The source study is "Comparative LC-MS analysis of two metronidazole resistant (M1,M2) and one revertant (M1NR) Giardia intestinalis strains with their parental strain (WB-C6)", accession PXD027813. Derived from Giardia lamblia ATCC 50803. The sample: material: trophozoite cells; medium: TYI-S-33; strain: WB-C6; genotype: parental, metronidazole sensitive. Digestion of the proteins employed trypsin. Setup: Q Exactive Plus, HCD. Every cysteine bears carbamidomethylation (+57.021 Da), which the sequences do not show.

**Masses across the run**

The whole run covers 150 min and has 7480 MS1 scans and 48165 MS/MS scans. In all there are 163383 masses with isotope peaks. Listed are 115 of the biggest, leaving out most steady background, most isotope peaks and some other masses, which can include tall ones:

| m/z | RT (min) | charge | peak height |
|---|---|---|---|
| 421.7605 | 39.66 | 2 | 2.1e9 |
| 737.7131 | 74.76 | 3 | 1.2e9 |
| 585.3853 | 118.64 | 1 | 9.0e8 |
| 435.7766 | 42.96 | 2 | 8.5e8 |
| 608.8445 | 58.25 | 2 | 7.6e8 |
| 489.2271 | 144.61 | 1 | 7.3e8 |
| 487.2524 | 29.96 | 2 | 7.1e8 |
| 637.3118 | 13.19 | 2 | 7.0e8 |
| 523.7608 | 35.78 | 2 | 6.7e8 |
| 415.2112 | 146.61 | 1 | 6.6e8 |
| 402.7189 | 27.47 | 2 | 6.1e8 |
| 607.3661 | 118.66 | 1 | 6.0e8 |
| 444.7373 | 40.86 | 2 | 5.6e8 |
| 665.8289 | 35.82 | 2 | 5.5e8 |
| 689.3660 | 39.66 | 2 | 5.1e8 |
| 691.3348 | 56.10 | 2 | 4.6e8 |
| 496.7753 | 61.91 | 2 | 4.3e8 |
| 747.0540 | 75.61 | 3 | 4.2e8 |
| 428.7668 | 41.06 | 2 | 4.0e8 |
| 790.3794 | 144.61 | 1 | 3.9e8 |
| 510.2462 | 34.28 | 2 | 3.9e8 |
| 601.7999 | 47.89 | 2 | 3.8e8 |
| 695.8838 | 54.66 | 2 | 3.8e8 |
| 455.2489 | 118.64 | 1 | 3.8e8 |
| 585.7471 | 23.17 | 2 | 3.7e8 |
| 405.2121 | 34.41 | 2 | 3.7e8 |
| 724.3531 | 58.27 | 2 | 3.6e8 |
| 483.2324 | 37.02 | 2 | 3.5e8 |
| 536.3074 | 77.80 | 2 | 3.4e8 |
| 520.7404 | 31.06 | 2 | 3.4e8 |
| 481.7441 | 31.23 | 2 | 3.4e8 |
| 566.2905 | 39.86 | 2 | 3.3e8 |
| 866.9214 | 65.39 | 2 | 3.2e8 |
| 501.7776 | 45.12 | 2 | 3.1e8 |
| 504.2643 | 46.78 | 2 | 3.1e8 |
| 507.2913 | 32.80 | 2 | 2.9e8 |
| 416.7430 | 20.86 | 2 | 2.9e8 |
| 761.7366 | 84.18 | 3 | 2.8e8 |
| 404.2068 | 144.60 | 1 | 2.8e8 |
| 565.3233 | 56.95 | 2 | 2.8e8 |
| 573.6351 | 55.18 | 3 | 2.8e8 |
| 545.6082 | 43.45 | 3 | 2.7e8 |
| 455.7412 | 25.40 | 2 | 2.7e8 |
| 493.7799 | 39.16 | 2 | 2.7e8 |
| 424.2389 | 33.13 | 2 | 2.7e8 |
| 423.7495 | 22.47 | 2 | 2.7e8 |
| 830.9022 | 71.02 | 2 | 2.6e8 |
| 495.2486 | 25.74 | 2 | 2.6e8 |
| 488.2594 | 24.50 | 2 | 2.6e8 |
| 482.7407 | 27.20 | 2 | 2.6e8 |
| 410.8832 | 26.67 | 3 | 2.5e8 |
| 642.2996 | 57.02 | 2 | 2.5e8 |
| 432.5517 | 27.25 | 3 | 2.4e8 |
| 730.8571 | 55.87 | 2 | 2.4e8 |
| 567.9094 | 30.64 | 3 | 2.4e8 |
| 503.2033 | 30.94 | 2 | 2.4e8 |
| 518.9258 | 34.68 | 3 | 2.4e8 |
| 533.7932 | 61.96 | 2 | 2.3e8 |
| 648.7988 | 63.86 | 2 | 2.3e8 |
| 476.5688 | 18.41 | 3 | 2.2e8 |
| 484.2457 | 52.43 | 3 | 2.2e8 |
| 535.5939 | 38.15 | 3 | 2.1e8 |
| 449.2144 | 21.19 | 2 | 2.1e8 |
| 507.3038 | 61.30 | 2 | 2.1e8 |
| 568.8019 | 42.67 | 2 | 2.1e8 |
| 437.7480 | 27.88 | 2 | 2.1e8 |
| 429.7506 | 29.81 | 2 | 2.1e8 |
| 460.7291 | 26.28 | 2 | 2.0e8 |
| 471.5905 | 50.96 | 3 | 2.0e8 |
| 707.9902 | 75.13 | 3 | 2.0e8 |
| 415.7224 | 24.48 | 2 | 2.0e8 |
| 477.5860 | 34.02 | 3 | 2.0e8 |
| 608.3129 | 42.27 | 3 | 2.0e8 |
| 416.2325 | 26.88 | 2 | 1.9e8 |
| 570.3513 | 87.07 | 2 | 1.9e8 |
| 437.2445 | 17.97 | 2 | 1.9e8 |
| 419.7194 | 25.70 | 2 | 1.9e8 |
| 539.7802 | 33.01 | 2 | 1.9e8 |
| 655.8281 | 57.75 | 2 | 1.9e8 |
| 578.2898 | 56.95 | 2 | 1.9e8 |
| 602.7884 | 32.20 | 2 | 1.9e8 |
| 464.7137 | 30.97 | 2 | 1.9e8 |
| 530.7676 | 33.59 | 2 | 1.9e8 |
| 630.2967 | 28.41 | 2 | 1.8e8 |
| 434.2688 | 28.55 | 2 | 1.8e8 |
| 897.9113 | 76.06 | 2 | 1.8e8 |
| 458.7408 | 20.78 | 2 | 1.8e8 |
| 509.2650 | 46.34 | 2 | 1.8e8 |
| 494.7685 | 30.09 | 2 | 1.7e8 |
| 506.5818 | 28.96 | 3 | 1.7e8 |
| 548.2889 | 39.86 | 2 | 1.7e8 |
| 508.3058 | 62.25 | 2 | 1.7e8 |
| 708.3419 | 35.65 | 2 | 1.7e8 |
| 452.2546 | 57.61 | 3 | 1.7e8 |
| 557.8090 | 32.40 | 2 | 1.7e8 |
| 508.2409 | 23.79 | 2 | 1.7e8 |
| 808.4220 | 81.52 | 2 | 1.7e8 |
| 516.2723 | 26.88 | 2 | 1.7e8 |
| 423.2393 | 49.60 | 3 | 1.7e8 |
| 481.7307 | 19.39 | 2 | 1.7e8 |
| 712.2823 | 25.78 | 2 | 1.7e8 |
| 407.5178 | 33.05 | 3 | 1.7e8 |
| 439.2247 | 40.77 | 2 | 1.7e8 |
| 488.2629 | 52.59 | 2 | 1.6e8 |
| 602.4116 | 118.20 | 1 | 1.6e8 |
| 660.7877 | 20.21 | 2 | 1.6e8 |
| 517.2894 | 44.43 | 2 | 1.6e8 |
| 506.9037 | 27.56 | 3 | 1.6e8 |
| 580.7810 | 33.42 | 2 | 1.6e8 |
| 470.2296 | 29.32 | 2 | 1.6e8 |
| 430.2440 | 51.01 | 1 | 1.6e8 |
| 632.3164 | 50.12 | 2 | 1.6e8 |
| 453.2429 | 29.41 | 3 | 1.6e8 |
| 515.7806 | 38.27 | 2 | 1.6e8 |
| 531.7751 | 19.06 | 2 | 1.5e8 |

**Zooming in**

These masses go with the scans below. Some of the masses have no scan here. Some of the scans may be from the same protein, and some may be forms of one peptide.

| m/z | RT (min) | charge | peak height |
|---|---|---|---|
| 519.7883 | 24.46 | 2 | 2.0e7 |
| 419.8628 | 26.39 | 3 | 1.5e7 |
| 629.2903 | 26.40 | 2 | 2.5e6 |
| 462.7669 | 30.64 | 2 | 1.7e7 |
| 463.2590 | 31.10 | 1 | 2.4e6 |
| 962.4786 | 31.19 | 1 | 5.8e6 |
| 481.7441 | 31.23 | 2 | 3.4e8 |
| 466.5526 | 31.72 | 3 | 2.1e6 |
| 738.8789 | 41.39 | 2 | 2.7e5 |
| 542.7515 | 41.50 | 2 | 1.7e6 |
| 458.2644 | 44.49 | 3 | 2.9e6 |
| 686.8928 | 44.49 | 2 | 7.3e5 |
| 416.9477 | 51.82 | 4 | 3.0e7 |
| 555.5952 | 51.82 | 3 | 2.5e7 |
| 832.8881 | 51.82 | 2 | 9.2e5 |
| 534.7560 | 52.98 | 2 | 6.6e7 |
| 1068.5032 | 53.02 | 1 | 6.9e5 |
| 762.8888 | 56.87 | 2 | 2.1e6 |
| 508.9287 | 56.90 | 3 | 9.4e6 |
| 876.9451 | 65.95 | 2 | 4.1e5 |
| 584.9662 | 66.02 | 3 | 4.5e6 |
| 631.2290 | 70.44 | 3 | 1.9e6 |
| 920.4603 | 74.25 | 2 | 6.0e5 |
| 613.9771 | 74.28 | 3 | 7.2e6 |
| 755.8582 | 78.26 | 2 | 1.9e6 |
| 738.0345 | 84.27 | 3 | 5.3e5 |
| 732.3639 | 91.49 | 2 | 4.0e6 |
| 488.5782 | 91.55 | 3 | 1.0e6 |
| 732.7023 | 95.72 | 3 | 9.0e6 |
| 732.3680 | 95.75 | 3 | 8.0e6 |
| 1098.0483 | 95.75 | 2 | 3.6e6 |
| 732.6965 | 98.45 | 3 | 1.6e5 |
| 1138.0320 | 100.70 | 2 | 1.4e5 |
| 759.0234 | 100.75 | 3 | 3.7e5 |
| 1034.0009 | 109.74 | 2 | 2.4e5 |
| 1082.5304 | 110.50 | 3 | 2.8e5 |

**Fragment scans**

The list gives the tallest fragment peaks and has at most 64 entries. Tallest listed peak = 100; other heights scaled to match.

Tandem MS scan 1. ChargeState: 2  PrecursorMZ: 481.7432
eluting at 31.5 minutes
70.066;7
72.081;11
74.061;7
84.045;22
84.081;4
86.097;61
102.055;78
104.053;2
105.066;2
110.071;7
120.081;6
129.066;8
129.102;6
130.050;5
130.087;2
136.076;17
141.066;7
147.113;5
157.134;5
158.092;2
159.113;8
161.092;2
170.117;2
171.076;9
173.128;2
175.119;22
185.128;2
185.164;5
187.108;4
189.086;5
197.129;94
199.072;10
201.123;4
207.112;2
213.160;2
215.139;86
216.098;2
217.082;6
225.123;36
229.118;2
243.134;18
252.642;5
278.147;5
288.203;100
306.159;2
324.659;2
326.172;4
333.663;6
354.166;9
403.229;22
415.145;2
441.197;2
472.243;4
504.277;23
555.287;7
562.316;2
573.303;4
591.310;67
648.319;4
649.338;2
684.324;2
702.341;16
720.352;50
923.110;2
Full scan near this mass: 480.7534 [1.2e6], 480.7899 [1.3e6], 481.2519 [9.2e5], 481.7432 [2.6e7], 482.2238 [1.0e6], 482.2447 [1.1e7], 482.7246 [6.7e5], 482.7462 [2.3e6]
Marked peaks: y1+ 175.119; y2+ 288.203; y3+ 403.229; y4+ 504.277; y4++ 252.642; y5+ 591.310; y6+ 720.352; b2+ 243.134; y1-NH3+ 158.092; y5-H2O+ 573.303; y6-H2O+ 702.341; b2-H2O+ 225.123; b3-H2O+ 354.166; b4-H2O+ 441.197; a1+ 102.055; a2+ 215.139; ST-CO internal 161.092; ST-H2O internal 171.076; ST internal 189.086; ES-H2O internal 199.072; DL-CO internal 201.123; ES internal 217.082; DL internal 229.118; immonium T 74.061; immonium E-H2O 84.045; immonium L/I 86.097
Possible sequences:
1) ELESTDLR (99%)

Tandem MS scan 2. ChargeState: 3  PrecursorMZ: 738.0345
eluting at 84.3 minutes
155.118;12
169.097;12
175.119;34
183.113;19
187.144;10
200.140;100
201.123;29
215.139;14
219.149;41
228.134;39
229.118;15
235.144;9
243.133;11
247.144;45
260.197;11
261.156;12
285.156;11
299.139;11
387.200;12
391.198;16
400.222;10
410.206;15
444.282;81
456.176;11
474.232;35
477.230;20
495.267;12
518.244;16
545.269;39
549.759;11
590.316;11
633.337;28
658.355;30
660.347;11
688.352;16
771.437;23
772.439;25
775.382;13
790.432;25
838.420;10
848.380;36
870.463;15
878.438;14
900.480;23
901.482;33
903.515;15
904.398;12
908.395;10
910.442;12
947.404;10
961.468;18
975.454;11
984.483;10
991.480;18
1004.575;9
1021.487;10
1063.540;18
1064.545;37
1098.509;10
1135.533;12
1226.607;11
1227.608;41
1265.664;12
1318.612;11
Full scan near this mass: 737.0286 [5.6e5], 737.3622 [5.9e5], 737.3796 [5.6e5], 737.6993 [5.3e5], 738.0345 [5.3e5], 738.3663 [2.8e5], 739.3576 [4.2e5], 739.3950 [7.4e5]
Marked peaks: y2+ 261.156; y4+ 477.230; y5+ 590.316; y7+ 790.432; y8+ 903.515; b2+ 215.139; b4+ 400.222; a2+ 187.144
Possible sequences:
1) LTNAVEDPGYM[Oxidation]TLSLISENK isolated at M+1 (85%)

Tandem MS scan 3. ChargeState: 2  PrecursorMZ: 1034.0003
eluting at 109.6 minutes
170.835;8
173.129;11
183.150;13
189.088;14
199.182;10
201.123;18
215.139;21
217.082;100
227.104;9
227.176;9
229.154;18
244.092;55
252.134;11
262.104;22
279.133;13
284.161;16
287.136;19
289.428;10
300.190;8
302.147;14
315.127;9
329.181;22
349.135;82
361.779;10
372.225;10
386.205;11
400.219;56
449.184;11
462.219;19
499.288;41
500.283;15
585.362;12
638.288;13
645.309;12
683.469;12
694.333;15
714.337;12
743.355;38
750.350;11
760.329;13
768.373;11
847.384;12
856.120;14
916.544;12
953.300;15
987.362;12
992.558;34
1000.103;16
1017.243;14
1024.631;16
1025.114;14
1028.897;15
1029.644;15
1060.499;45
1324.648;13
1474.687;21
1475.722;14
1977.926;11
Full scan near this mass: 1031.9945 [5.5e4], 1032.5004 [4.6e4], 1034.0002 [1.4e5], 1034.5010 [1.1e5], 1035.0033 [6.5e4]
Marked peaks: y2+ 262.104; y3+ 349.135; y4+ 462.219; y12+ 1324.648; b2+ 215.139; b3+ 329.181; b4+ 400.219; b5+ 499.288; b7+ 743.355; b10+ 1060.499; y2-H2O+ 244.092; y6-NH3+ 645.309; b14-H2O+ 1474.687; a4+ 372.225; TNA internal 287.136; TNAV internal 386.205; PGYM internal 449.184
Possible sequences:
1) LTNAVEDPGYMTLSLISEN (99%)

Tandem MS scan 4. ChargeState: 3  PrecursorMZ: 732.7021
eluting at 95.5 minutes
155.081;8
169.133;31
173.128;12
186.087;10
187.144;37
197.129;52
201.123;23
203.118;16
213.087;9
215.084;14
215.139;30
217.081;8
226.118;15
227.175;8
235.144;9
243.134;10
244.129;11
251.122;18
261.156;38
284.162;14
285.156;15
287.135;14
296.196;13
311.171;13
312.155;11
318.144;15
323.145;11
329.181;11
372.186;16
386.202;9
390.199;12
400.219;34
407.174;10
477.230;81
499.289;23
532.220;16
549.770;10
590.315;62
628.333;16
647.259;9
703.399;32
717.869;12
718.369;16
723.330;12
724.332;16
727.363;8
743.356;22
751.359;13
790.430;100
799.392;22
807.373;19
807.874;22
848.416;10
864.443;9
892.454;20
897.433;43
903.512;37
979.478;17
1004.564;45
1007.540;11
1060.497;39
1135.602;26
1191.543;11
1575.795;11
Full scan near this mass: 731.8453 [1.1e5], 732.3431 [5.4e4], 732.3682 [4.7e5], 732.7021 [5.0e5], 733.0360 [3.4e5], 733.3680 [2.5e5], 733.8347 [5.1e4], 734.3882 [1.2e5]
Marked peaks: y2+ 261.156; y3+ 390.199; y4+ 477.230; y5+ 590.315; y6+ 703.399; y7+ 790.430; y8+ 903.512; y9+ 1004.564; y10+ 1135.602; b2+ 215.139; b3+ 329.181; b4+ 400.219; b5+ 499.289; b6+ 628.333; b7+ 743.356; b9+ 897.433; b10+ 1060.497; b11+ 1191.543; y2-NH3+ 244.129; y3-H2O+ 372.186; y13-H2O++ 717.869; b2-H2O+ 197.129; b3-H2O+ 311.171; b3-NH3+ 312.155; a2+ 187.144; PG internal 155.081; LS-CO internal 173.128; NA internal 186.087; LS internal 201.123; DP internal 213.087; SE internal 217.081; LI internal 227.175; NAV internal 285.156; TNA internal 287.135; PGY internal 318.144; TNAV internal 386.202; y13-H2O++ 13C 718.369
Possible sequences:
1) LTNAVEDPGYMTLSLISENK isolated at M+1 (99%)

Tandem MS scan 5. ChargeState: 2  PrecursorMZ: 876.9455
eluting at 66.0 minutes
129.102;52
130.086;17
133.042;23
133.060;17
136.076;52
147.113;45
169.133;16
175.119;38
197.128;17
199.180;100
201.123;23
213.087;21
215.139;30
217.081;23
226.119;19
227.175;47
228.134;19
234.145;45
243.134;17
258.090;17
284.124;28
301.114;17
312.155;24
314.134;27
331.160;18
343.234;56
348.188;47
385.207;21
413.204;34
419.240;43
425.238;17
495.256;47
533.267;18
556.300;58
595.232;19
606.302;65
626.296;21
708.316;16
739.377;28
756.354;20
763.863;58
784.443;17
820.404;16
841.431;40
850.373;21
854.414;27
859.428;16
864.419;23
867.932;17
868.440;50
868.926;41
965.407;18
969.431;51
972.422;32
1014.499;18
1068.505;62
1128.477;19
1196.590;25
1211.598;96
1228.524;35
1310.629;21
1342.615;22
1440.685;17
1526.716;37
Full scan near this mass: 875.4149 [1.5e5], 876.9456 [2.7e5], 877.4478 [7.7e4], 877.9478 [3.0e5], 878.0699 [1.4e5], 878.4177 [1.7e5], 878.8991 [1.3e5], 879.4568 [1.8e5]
Marked peaks: y1+ 147.113; y2+ 234.145; y3+ 348.188; y4+ 495.256; y5+ 626.296; y6+ 739.377; y7+ 854.414; y8+ 969.431; y9+ 1068.505; y10+ 1196.590; y11+ 1310.629; y13+ 1526.716; y13++ 763.863; y14++ 820.404; b2+ 227.175; b7+ 784.443; b9+ 1014.499; y1-H2O+ 129.102; y1-NH3+ 130.086; y3-NH3+ 331.160; b4-H2O+ 425.238; a2+ 199.180; p-H2O++ 867.932; p-NH3++ 868.440; IS internal 201.123; SE internal 217.081
Possible sequences:
1) LISENKVDDLMFNSK (99%)

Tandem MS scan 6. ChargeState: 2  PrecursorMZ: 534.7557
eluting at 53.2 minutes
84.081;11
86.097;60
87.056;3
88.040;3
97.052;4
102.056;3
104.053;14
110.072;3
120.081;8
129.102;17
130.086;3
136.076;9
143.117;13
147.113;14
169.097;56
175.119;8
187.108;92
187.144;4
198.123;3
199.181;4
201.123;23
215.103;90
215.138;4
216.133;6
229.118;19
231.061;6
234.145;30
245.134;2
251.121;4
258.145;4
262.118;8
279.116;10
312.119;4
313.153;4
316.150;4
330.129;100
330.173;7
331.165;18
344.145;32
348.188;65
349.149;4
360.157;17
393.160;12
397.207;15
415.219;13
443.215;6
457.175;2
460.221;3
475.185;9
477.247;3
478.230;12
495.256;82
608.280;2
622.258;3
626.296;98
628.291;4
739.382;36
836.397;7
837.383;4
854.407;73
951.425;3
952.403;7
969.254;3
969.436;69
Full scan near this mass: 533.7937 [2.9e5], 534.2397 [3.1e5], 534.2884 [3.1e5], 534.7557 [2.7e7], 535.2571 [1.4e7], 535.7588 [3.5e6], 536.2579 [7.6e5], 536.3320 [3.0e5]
Compared with scan 5, this peptide measures about 684.38 Da lighter. Recurring here: that scan's y1+, y2+, y3+, y4+, y5+, y6+, y7+ and y8+.
Marked peaks: y1+ 147.113; y2+ 234.145; y3+ 348.188; y4+ 495.256; y5+ 626.296; y6+ 739.382; y7+ 854.407; y8+ 969.436; b2+ 215.103; b3+ 330.129; b4+ 443.215; y1-H2O+ 129.102; y1-NH3+ 130.086; y2-H2O+ 216.133; y3-H2O+ 330.173; y4-H2O+ 477.247; y4-NH3+ 478.230; y5-H2O+ 608.280; y7-H2O+ 836.397; y7-NH3+ 837.383; y8-H2O+ 951.425; y8-NH3+ 952.403; b3-H2O+ 312.119; a2+ 187.108; a4+ 415.219; DL-CO internal 201.123; DL internal 229.118; DD internal 231.061; LM internal 245.134; MF-CO internal 251.121; FN internal 262.118; MF internal 279.116; DDL internal 344.145; FNS internal 349.149; DLM internal 360.157; MFN internal 393.160; DDLM internal 475.185; immonium K-NH3 84.081; immonium L/I 86.097; immonium N 87.056; immonium D 88.040; immonium M 104.053; immonium F 120.081
Possible sequences:
1) VDDLMFNSK (99%)

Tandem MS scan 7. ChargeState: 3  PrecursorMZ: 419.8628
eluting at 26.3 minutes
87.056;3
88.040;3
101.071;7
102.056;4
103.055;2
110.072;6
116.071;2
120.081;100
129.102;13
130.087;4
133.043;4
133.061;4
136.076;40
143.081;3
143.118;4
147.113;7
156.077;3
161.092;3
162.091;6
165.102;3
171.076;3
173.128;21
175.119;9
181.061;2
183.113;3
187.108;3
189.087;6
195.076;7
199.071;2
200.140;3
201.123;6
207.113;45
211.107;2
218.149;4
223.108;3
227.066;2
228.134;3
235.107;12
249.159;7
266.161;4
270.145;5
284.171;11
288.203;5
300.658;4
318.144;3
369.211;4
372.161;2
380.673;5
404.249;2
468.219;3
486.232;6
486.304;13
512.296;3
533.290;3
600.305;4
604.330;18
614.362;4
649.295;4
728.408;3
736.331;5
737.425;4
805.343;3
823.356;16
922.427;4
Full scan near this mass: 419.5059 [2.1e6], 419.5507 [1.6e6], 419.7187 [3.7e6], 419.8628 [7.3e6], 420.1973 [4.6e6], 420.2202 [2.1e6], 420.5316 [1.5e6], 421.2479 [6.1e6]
Marked peaks: y1+ 147.113; y2+ 284.171; y4+ 486.232; y5+ 649.295; y6+ 736.331; y7+ 823.356; y8+ 922.427; b2+ 235.107; y1-H2O+ 129.102; y1-NH3+ 130.087; y2-H2O+ 266.161; y4-H2O+ 468.219; y7-H2O+ 805.343; b3-H2O+ 318.144; a2+ 207.113; ST-CO internal 161.092; ST-H2O internal 171.076; TV-CO internal 173.128; TV-H2O internal 183.113; VS internal 187.108; ST internal 189.087; TV internal 201.123; immonium D 88.040; immonium H 110.072; immonium F 120.081; immonium Y 136.076
Possible sequences:
1) FSTVSSYSDHK (99%)

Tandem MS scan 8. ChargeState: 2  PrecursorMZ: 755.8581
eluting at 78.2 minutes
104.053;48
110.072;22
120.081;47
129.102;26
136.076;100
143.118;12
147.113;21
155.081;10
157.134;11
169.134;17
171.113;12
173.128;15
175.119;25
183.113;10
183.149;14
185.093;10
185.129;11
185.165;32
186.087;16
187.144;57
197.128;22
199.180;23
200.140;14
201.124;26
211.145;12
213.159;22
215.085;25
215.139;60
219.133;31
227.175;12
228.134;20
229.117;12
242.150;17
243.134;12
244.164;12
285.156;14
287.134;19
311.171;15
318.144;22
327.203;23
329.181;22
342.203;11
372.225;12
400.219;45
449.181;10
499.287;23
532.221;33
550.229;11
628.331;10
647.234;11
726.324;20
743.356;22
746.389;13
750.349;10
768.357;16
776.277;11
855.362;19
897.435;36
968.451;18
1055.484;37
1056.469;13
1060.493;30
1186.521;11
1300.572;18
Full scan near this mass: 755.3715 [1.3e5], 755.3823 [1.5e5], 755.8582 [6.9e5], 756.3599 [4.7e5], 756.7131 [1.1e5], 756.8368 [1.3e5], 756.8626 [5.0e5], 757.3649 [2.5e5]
Against scan 3, this peptide measures about 556.28 Da lighter. The peaks in common include that scan's b2+, b3+, b4+, b5+, b7+ and b10+. Shifted by that mass: that scan's y12+ to 768.357 (y7+ here).
Marked peaks: y2+ 219.133; y7+ 768.357; b2+ 215.139; b3+ 329.181; b4+ 400.219; b5+ 499.287; b6+ 628.331; b7+ 743.356; b9+ 897.435; b10+ 1060.493; y2-H2O+ 201.124; y7-H2O+ 750.349; b2-H2O+ 197.128; b3-H2O+ 311.171; b7-NH3+ 726.324; a2+ 187.144; a4+ 372.225; AV-CO internal 143.118; PG internal 155.081; AV internal 171.113; NA internal 186.087; VE internal 229.117; NAV internal 285.156; TNA internal 287.134; PGY internal 318.144; PGYM internal 449.181; PGYMT internal 550.229; immonium M 104.053; immonium Y 136.076
Possible sequences:
1) LTNAVEDPGYMTLS (99%)

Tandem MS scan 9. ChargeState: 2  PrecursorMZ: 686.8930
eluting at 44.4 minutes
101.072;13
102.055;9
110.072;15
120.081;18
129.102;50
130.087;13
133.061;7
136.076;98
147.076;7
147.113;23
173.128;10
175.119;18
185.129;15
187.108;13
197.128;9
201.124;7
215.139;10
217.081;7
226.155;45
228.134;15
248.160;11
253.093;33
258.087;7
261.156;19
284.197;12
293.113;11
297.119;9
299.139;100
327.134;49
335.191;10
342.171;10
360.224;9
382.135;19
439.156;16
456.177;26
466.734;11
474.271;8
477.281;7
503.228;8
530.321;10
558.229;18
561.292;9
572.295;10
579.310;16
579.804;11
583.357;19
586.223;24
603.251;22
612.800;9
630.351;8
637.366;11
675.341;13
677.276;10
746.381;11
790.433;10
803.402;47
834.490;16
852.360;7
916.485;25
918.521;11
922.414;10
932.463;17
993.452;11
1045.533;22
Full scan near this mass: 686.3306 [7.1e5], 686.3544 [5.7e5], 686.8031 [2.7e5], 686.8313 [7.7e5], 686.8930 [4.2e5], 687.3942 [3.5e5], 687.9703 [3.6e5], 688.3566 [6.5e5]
Marked peaks: y1+ 147.113; y2+ 248.160; y3+ 335.191; y7+ 790.433; y8+ 918.521; y11++ 630.351; b2+ 228.134; b5+ 583.357; y1-H2O+ 129.102; y1-NH3+ 130.087
Possible sequences:
1) LNNLKNDILSTK (90%)

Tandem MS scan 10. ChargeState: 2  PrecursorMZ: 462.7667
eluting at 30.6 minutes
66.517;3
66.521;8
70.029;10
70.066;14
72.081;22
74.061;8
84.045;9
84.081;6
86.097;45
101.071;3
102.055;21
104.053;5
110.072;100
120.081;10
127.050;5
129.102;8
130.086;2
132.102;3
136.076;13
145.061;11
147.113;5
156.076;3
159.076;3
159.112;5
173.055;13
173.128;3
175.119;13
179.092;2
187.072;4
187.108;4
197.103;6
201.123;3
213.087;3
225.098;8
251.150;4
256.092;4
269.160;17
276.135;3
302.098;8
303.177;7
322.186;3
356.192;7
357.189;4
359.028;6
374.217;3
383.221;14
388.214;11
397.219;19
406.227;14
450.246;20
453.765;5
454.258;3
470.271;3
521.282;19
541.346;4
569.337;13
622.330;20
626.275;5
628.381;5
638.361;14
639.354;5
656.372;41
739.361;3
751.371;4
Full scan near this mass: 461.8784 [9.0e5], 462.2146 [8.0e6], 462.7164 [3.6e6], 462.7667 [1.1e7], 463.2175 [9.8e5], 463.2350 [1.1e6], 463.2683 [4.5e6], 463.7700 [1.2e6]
Marked peaks: y1+ 132.102; y2+ 269.160; y3+ 356.192; b3+ 357.189; b4+ 470.271; b5+ 569.337; b6+ 656.372; b7++ 397.219; y2-H2O+ 251.150; b6-H2O+ 638.361; b7-H2O++ 388.214; a5+ 541.346; a6+ 628.381; p-H2O++ 453.765; VS-CO internal 159.112; VS internal 187.108; SH-CO internal 197.103; SH internal 225.098; immonium V 72.081; immonium E-H2O 84.045; immonium L/I 86.097; immonium E 102.055; immonium H 110.072
Possible sequences:
1) RAELVSHL (95%)

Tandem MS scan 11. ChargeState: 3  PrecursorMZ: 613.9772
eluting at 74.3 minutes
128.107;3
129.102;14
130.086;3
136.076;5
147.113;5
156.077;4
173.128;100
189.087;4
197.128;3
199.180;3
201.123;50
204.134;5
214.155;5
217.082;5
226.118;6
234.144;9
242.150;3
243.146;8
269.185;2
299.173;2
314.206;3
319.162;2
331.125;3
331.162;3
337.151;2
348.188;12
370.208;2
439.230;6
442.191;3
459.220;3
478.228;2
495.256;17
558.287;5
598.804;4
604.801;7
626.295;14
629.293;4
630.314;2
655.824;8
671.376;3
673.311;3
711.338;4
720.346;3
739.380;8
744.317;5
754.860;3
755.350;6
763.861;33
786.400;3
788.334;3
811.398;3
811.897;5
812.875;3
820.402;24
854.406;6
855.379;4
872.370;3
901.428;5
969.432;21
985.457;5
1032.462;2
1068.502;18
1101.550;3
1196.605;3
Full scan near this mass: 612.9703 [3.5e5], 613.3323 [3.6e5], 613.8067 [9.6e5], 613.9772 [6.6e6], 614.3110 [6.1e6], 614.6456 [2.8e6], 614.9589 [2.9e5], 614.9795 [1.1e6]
Against scan 5, this peptide measures about 87.03 Da heavier. Shared peaks include that scan's y5+, y6+, y7+, y8+, y9+, y10+, y13++ and y14++. Moved by the same mass: scan 5's b2+ to 314.206 (b3+ here), b9+ to 1101.550 (b10+ here).
Marked peaks: y1+ 147.113; y2+ 234.144; y3+ 348.188; y4+ 495.256; y5+ 626.295; y6+ 739.380; y7+ 854.406; y8+ 969.432; y9+ 1068.502; y10+ 1196.605; y10++ 598.804; y11++ 655.824; y12++ 720.346; y13++ 763.861; y14++ 820.402; b2+ 201.123; b3+ 314.206; b10+ 1101.550; y1-H2O+ 129.102; y1-NH3+ 130.086; y3-NH3+ 331.162; y4-NH3+ 478.228; y12-H2O++ 711.338; y13-H2O++ 754.860; y13-NH3++ 755.350; y14-H2O++ 811.398; y14-NH3++ 811.897; a2+ 173.128; SE-CO internal 189.087; SE internal 217.082; NK internal 243.146; SEN internal 331.125; SENK internal 459.220
Possible sequences:
1) SLISENKVDDLMFNSK (99%)

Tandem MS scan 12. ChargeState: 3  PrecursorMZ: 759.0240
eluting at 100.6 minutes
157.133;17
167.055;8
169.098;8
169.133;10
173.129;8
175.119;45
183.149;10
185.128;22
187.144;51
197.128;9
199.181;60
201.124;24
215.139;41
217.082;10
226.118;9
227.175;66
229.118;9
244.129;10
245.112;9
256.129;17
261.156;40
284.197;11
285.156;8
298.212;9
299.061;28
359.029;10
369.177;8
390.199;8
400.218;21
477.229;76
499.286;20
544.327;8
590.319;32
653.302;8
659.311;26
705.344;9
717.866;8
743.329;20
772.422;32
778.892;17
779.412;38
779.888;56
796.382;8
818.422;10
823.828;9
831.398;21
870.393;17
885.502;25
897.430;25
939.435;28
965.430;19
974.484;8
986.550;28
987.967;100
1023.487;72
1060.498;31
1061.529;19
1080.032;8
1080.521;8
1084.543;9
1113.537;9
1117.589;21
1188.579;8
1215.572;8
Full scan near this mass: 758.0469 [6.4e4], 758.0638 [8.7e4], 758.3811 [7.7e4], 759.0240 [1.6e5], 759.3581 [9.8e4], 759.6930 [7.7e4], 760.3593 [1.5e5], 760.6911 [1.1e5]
Against scan 3, the neutral mass is about 208.06 Da heavier. The peaks in common include that scan's b2+, b4+, b5+ and b10+.
Marked peaks: y2+ 261.156; y3+ 390.199; y4+ 477.229; y5+ 590.319; y7+ 870.393; y9+ 1084.543; y10+ 1215.572; b2+ 215.139; b4+ 400.218; b5+ 499.286; b9+ 897.430; b10+ 1060.498; y2-NH3+ 244.129; y7-H3PO4+ 772.422; y8-H3PO4+ 885.502; y9-H3PO4+ 986.550; y10-H3PO4+ 1117.589; y13-H3PO4++ 717.866; y17-NH3++ 965.430; b2-H2O+ 197.128; a2+ 187.144; NAV internal 285.156
Possible sequences:
1) LTNAVEDPGYMTLS[Phospho]LISENK (99%)

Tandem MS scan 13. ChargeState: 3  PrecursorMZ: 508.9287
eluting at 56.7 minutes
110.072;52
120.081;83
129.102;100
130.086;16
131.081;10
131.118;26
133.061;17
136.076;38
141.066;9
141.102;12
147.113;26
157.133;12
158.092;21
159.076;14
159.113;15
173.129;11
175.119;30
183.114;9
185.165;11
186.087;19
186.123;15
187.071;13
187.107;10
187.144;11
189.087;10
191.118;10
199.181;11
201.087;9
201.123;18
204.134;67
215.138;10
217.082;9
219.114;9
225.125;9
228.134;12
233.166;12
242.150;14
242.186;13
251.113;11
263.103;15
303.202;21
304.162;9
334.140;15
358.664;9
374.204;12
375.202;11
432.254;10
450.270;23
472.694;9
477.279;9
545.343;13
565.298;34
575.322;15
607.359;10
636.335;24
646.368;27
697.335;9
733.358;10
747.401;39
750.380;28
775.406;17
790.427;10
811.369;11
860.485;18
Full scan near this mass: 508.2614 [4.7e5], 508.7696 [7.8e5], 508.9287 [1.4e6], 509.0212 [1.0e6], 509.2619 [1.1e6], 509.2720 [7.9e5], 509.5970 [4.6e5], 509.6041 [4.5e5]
Marked peaks: y1+ 147.113; y2+ 204.134; y3+ 303.202; y4+ 450.270; y5+ 565.298; y6+ 636.335; y7+ 750.380; b2+ 242.186; b5+ 575.322; y1-H2O+ 129.102; y1-NH3+ 130.086; y2-H2O+ 186.123; y2-NH3+ 187.107; y7-NH3+ 733.358; y13-H2O++ 697.335; AFD internal 334.140; immonium F 120.081
Possible sequences:
1) LKAFDAENADFVGK (99%)
Apparently also in the isolation window: LQSETADKDAIISDLKER, charge 4, m/z 508.77; its peaks: y1+ 175.119; b2+ 242.150; y2+ 304.162; y3+ 432.254; y4+ 545.343; y6+ 747.401; y7+ 860.485

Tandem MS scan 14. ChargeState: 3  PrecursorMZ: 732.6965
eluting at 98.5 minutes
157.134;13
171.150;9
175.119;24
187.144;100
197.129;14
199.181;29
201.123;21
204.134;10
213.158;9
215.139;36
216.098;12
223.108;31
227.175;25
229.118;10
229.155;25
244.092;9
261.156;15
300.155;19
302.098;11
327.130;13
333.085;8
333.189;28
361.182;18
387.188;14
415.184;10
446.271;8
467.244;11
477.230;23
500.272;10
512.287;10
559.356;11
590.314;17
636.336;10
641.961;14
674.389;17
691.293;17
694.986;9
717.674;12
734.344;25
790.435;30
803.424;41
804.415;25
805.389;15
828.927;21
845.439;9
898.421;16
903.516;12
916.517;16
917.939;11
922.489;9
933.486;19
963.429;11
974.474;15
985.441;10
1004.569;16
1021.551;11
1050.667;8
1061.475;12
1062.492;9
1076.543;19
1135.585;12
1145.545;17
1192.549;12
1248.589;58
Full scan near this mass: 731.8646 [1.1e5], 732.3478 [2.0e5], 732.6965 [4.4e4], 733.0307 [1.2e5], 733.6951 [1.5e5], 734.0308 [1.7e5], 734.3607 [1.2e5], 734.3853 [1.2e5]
Against scan 12, this peptide measures about 78.98 Da lighter. Shared peaks include scan 12's b2+, y2+, y4+ and y5+.
Marked peaks: y2+ 261.156; y4+ 477.230; y5+ 590.314; y7+ 790.435; y8+ 903.516; y9+ 1004.569; b2+ 215.139; b5+ 500.272; b9+ 898.421; b10+ 1061.475; b2-H2O+ 197.129; a2+ 187.144; AVE internal 300.155; TN[Deamidated]AV internal 387.188; N[Deamidated]AVE internal 415.184
Possible sequences:
1) LTN[Deamidated]AVEDPGYMTLSLISENK (95%)

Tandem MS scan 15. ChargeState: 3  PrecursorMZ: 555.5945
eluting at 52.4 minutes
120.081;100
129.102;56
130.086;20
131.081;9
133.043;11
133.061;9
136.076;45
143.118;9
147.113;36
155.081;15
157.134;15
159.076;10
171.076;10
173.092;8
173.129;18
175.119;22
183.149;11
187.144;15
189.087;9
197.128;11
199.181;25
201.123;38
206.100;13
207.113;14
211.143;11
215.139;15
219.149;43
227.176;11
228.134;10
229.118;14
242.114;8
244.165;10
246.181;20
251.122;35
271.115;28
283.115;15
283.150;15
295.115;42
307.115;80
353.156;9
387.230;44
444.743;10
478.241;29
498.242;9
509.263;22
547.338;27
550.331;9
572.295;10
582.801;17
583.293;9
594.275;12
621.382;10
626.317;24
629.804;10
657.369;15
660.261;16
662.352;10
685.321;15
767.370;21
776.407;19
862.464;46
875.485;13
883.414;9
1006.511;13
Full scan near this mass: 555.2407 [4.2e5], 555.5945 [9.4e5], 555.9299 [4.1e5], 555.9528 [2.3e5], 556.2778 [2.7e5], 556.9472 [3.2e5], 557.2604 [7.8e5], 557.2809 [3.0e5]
Marked peaks: y1+ 147.113; y2+ 244.165; y4+ 547.338; y5+ 662.352; y6+ 776.407; y7+ 875.485; y8+ 1006.511; y9++ 572.295; y10++ 629.804; y12++ 767.370; y1-H2O+ 129.102; y1-NH3+ 130.086; y11-NH3++ 685.321; a2+ 251.122; immonium F 120.081
Possible sequences:
1) MFQDHMVNDFRPK (99%)

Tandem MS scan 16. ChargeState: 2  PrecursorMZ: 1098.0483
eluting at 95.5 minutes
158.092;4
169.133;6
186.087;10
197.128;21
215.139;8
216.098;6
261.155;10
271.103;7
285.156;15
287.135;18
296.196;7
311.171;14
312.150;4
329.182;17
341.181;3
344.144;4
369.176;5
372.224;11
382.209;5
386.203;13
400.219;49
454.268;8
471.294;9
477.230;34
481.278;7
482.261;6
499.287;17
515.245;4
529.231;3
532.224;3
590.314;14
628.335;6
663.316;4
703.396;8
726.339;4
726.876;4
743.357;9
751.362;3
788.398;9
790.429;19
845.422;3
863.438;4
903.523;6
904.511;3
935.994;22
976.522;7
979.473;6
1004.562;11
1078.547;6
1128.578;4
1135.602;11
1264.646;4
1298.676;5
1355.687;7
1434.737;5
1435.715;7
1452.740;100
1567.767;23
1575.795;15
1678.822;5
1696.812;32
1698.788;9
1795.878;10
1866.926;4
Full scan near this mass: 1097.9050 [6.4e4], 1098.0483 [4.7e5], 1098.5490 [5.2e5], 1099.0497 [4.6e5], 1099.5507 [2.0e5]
Relative to scan 14, this peptide measures about 0.99 Da lighter. The peaks in common include that scan's b2+, y2+, y4+, y5+, y7+, y8+ and y9+. Shifted by that mass: that scan's b5+ to 499.287.
Marked peaks: y2+ 261.155; y4+ 477.230; y5+ 590.314; y6+ 703.396; y7+ 790.429; y8+ 903.523; y9+ 1004.562; y10+ 1135.602; y11+ 1298.676; y12+ 1355.687; y13+ 1452.740; y13++ 726.876; y14+ 1567.767; y15+ 1696.812; y16+ 1795.878; y17+ 1866.926; b2+ 215.139; b3+ 329.182; b4+ 400.219; b5+ 499.287; b6+ 628.335; b7+ 743.357; y13-H2O+ 1434.737; y13-NH3+ 1435.715; b2-H2O+ 197.128; b3-H2O+ 311.171; b4-H2O+ 382.209; b5-H2O+ 481.278; b5-NH3+ 482.261; a4+ 372.224; a5+ 471.294; NA-CO internal 158.092; NA internal 186.087; TN internal 216.098; NAV internal 285.156; TNA internal 287.135; VED internal 344.144; TNAV internal 386.203; PGYMTL internal 663.316
Possible sequences:
1) LTNAVEDPGYMTLSLISENK (99%)

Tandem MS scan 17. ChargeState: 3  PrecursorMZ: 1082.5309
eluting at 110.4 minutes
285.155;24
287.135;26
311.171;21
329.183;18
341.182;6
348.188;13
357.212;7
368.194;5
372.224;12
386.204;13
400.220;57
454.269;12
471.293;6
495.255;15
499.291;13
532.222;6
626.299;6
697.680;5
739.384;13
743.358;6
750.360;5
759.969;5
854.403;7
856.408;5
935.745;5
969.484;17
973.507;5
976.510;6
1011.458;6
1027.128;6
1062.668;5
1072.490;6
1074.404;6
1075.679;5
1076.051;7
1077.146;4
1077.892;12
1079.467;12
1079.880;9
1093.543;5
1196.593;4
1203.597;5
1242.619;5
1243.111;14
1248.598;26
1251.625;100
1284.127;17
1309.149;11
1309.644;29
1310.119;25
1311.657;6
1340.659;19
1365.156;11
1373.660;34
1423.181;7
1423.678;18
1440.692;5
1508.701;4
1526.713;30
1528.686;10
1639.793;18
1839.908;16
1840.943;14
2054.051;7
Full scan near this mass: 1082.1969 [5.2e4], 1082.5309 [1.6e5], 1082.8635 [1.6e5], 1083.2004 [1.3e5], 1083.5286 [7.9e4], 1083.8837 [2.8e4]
Marked peaks: y3+ 348.188; y4+ 495.255; y5+ 626.299; y6+ 739.384; y7+ 854.403; y10+ 1196.593; y13+ 1526.713; y14+ 1639.793; y16+ 1839.908; y18+ 2054.051; y22++ 1251.625; y23++ 1309.149; y24++ 1373.660; y25++ 1423.181; b3+ 329.183; b4+ 400.220; b5+ 499.291; b7+ 743.358; y13-H2O+ 1508.701; y22-H2O++ 1242.619; y22-NH3++ 1243.111; y24-NH3++ 1365.156; b3-H2O+ 311.171; b26-NH3++ 1440.692; a4+ 372.224; a5+ 471.293; NAV internal 285.155; TNA internal 287.135; TNAV internal 386.204; y23++ 13C 1309.644; y25++ 13C 1423.678
Possible sequences:
1) LTNAVEDPGYMTLSLISENKVDDLMFNSK isolated at M+1 (99%)

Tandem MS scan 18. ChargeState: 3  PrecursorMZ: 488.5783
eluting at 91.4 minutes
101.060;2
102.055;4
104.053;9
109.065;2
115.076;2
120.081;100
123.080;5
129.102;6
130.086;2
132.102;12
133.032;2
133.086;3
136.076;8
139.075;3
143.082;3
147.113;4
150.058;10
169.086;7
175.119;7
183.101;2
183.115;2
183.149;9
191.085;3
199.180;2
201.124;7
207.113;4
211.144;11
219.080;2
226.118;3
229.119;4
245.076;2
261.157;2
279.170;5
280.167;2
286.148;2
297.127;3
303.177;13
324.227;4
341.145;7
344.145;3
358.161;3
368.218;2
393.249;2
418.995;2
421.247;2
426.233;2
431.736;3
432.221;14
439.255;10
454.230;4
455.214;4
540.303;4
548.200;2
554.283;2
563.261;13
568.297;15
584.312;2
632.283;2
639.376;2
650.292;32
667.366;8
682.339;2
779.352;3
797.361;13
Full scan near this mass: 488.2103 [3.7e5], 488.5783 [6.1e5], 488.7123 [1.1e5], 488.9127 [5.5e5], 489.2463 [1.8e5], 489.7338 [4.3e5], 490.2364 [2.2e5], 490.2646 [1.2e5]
Marked peaks: y1+ 175.119; y2+ 303.177; y3+ 432.221; y4+ 563.261; y5+ 650.292; y6+ 797.361; b2+ 211.144; b3+ 324.227; b4+ 439.255; b5+ 568.297; b6+ 667.366; y2-NH3+ 286.148; y5-H2O+ 632.283; y6-H2O+ 779.352; b4-H2O+ 421.247; a2+ 183.149; a5+ 540.303; SM-CO internal 191.085; ID-CO internal 201.124; SM internal 219.080; ID internal 229.119; DE internal 245.076; DEV internal 344.145; IDE internal 358.161; immonium E 102.055; immonium M 104.053; immonium F 120.081
Possible sequences:
1) PLIDEVFSMEQR (99%)

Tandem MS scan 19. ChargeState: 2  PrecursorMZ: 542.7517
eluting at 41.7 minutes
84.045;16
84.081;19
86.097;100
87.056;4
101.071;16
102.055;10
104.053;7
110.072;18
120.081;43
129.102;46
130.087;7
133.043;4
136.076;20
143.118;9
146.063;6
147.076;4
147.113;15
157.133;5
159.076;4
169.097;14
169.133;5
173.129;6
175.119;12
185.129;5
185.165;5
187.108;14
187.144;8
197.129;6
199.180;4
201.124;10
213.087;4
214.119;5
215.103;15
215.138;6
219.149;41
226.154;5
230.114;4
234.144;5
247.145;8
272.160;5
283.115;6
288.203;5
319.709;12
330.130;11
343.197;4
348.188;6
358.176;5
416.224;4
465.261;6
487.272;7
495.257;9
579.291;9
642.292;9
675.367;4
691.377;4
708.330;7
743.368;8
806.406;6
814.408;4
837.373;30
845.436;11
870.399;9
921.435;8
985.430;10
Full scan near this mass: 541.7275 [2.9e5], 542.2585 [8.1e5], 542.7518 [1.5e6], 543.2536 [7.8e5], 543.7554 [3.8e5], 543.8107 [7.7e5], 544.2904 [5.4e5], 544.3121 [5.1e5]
Against scan 6, the neutral mass is about 15.99 Da heavier. The peaks in common include scan 6's b2+, b3+, y1+, y2+, y3+ and y4+. Shifted by that mass: that scan's y5+ to 642.292, y7+ to 870.399, y8+ to 985.430.
Marked peaks: y1+ 147.113; y2+ 234.144; y3+ 348.188; y4+ 495.257; y5+ 642.292; y7+ 870.399; y8+ 985.430; b2+ 215.103; b3+ 330.130; y1-H2O+ 129.102; y1-NH3+ 130.087; y6-CH4SO+ 691.377; y7-CH4SO+ 806.406; y8-CH4SO+ 921.435; a2+ 187.108; immonium K-NH3 84.081; immonium L/I 86.097; immonium N 87.056; immonium M 104.053; immonium F 120.081
Possible sequences:
1) VDDLM[Oxidation]FNSK (99%)
Apparently also in the isolation window: FVEEYSGPR, charge 2, m/z 542.26; its peaks: y1+ 175.119; b2+ 247.145; y4+ 416.224; y5+ 579.291; y6+ 708.330; y7+ 837.373

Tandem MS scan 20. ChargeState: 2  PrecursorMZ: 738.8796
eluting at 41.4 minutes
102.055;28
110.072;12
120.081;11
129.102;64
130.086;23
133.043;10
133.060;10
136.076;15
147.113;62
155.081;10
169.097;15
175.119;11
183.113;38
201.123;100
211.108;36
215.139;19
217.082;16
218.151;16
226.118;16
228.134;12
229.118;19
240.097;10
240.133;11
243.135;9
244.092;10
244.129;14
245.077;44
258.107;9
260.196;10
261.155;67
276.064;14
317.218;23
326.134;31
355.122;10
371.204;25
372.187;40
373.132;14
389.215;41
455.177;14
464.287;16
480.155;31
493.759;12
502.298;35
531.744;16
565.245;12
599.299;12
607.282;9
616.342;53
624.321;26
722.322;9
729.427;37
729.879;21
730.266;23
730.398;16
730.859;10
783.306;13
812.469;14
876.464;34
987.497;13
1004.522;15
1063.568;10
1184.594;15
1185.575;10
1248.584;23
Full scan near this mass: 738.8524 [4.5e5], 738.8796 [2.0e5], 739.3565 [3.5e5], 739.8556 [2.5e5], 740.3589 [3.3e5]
Marked peaks: y1+ 147.113; y2+ 218.151; y3+ 317.218; b2+ 243.135; y1-H2O+ 129.102; y1-NH3+ 130.086; y2-NH3+ 201.123; a1+ 102.055; a2+ 215.139; p-H2O++ 729.879
Possible sequences:
1) ELESTDLRSEVAK (50%)
Apparently also in the isolation window: EVDEQM[Oxidation]LNIQNK, charge 2, m/z 738.85; its peaks: b2+ 229.118; y2+ 261.155; y3+ 389.215; y4+ 502.298; y5+ 616.342; y6+ 729.427; y7+ 876.464; y8+ 1004.522; y10+ 1248.584

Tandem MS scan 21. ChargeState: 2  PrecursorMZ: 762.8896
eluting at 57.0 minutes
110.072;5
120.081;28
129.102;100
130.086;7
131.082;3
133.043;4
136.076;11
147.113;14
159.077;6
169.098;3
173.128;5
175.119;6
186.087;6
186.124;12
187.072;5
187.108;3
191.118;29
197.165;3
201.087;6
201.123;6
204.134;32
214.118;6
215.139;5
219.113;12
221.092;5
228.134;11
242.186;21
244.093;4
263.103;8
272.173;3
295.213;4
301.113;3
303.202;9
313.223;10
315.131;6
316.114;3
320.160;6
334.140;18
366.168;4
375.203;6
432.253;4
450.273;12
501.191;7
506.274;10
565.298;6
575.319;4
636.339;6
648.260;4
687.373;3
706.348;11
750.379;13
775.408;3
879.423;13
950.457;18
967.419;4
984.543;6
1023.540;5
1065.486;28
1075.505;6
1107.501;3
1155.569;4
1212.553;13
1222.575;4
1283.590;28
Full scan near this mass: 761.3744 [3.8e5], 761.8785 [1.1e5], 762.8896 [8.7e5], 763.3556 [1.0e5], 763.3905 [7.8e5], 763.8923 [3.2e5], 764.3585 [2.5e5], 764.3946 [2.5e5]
Same neutral mass as scan 13, at another charge and at about the same time. Recurring here: that scan's b5+, y1+, y2+, y3+, y4+, y5+, y6+ and y7+.
Marked peaks: y1+ 147.113; y2+ 204.134; y3+ 303.202; y4+ 450.273; y5+ 565.298; y6+ 636.339; y7+ 750.379; y8+ 879.423; y9+ 950.457; y10+ 1065.486; y11+ 1212.553; y12+ 1283.590; y13++ 706.348; b2+ 242.186; b3+ 313.223; b5+ 575.319; b10+ 1075.505; b11+ 1222.575; y1-H2O+ 129.102; y1-NH3+ 130.086; y2-H2O+ 186.124; y2-NH3+ 187.108; b3-H2O+ 295.213; DA-CO internal 159.077; NA internal 186.087; DA internal 187.072; AF-CO internal 191.118; AE internal 201.087; AF internal 219.113; EN internal 244.093; FD internal 263.103; NAD internal 301.113; AEN internal 315.131; DAE internal 316.114; AFD internal 334.140; immonium F 120.081
Possible sequences:
1) LKAFDAENADFVGK (99%)

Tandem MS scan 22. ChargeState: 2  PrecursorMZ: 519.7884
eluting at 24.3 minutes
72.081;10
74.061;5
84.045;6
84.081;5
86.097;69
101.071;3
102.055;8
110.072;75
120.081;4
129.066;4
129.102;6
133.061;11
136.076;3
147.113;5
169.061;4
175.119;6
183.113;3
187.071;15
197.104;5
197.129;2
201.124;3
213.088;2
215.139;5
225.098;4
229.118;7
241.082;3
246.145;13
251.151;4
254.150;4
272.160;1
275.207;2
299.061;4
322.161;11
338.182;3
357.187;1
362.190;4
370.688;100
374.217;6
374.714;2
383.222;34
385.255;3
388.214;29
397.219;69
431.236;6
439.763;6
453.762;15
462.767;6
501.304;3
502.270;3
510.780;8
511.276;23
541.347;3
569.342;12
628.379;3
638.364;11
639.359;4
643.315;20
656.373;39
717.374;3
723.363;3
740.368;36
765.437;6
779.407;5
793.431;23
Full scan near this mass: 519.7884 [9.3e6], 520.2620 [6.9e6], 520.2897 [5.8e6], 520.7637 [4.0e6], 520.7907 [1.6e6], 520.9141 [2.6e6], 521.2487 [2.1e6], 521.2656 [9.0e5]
Compared with scan 10, the neutral mass is about 114.04 Da heavier. Recurring here: scan 10's b3+, b5+, b6+ and b7++. Shifted by that mass: that scan's y1+ to 246.145 (y2+ here).
Marked peaks: y1+ 133.061; y2+ 246.145; b3+ 357.187; b5+ 569.342; b6+ 656.373; b7+ 793.431; b7++ 397.219; b8++ 453.762; y2-NH3+ 229.118; b6-H2O+ 638.364; b7-H2O++ 388.214; a5+ 541.347; a6+ 628.379; a7+ 765.437; p-H2O++ 510.780; p-NH3++ 511.276; SH-CO internal 197.104; SH internal 225.098; HL internal 251.151; SHL internal 338.182; immonium V 72.081; immonium E-H2O 84.045; immonium L/I 86.097; immonium E 102.055; immonium H 110.072
Possible sequences:
1) RAELVSHLN (95%)

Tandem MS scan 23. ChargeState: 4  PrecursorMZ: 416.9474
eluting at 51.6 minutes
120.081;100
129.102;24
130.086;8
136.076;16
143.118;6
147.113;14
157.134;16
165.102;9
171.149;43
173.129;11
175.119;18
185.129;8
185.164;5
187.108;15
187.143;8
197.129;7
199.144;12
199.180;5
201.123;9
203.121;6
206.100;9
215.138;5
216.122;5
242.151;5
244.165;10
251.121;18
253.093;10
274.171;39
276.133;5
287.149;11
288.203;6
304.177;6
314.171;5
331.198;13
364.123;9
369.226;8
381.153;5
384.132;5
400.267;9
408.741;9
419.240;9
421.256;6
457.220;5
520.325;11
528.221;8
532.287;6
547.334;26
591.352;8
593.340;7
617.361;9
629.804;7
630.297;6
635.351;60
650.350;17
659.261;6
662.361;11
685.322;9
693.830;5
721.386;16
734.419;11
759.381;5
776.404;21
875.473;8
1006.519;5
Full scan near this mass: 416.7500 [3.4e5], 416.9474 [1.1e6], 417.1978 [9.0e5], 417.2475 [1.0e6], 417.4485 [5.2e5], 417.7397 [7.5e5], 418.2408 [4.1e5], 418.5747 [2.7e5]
The same neutral mass as scan 15, in a different charge state. Recurring here: that scan's y1+, y2+, y4+, y5+, y6+, y7+, y8+ and y10++.
Marked peaks: y1+ 147.113; y2+ 244.165; y3+ 400.267; y4+ 547.334; y4++ 274.171; y5+ 662.361; y6+ 776.404; y7+ 875.473; y8+ 1006.519; y10++ 629.804; y11++ 693.830; b5+ 659.261; y1-H2O+ 129.102; y1-NH3+ 130.086; y6-NH3+ 759.381; y11-NH3++ 685.322; a2+ 251.121; QDH internal 381.153; DHM internal 384.132; FQDH internal 528.221; immonium F 120.081
Possible sequences:
1) MFQDHMVNDFRPK (99%)

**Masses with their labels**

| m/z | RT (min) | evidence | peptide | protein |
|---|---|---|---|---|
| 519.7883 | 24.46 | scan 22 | RAELVSHLN | Giardin subunit gamma (P38413) |
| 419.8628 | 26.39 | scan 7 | FSTVSSYSDHK | Giardin subunit gamma (P38413) |
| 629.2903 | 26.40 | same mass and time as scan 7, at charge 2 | FSTVSSYSDHK | Giardin subunit gamma (P38413) |
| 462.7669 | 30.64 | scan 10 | RAELVSHL | Giardin subunit gamma (P38413) |
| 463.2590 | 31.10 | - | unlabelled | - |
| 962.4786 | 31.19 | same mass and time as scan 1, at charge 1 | ELESTDLR | Giardin subunit gamma (P38413) |
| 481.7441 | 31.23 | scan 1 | ELESTDLR | Giardin subunit gamma (P38413) |
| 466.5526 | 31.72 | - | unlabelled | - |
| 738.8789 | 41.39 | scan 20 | ELESTDLRSEVAK (uncertain) | Giardin subunit gamma (P38413), if the peptide is right |
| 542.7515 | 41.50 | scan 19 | VDDLM[Oxidation]FNSK | Giardin subunit gamma (P38413) |
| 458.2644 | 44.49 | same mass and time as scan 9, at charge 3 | LNNLKNDILSTK | Giardin subunit gamma (P38413) |
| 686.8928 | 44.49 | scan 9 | LNNLKNDILSTK | Giardin subunit gamma (P38413) |
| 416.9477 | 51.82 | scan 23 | MFQDHMVNDFRPK | Giardin subunit gamma (P38413) |
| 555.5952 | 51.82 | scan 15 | MFQDHMVNDFRPK | Giardin subunit gamma (P38413) |
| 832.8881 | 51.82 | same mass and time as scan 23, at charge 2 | MFQDHMVNDFRPK | Giardin subunit gamma (P38413) |
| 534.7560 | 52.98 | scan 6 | VDDLMFNSK | Giardin subunit gamma (P38413) |
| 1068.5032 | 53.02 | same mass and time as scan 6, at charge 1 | VDDLMFNSK | Giardin subunit gamma (P38413) |
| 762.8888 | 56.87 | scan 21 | LKAFDAENADFVGK | Giardin subunit gamma (P38413) |
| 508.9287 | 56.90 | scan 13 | LKAFDAENADFVGK | Giardin subunit gamma (P38413) |
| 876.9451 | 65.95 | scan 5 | LISENKVDDLMFNSK | Giardin subunit gamma (P38413) |
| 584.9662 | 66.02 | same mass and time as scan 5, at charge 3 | LISENKVDDLMFNSK | Giardin subunit gamma (P38413) |
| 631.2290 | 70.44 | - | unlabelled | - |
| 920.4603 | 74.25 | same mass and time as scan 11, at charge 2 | SLISENKVDDLMFNSK | Giardin subunit gamma (P38413) |
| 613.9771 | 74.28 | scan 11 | SLISENKVDDLMFNSK | Giardin subunit gamma (P38413) |
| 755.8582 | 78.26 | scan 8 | LTNAVEDPGYMTLS | Giardin subunit gamma (P38413) |
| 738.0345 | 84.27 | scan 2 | LTNAVEDPGYM[Oxidation]TLSLISENK isolated at M+1 | Giardin subunit gamma (P38413) |
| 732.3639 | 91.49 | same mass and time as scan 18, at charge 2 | PLIDEVFSMEQR | Giardin subunit gamma (P38413) |
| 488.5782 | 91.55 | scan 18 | PLIDEVFSMEQR | Giardin subunit gamma (P38413) |
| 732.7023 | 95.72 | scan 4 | LTNAVEDPGYMTLSLISENK isolated at M+1 | Giardin subunit gamma (P38413) |
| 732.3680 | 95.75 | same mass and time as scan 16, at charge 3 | LTNAVEDPGYMTLSLISENK | Giardin subunit gamma (P38413) |
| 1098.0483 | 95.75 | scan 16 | LTNAVEDPGYMTLSLISENK | Giardin subunit gamma (P38413) |
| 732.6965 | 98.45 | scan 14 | LTN[Deamidated]AVEDPGYMTLSLISENK | Giardin subunit gamma (P38413) |
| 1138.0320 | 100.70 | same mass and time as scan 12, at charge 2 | LTNAVEDPGYMTLS[Phospho]LISENK | Giardin subunit gamma (P38413) |
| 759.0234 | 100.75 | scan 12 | LTNAVEDPGYMTLS[Phospho]LISENK | Giardin subunit gamma (P38413) |
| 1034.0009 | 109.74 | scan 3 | LTNAVEDPGYMTLSLISEN | Giardin subunit gamma (P38413) |
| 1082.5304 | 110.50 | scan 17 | LTNAVEDPGYMTLSLISENKVDDLMFNSK isolated at M+1 | Giardin subunit gamma (P38413) |

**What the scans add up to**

- Scans 1, 2, 3, 4, 5, 6, 7, 8, 9, 10, 11, 12, 13, 14, 15, 16, 17, 18, 19, 21, 22 and 23: 15 peptides of Giardin subunit gamma (P38413). These scans cover residues 5-15, 31-72, 85-96, 100-107, 118-126 and 131-156 of its 311 residues. Scan 20 may belong here too.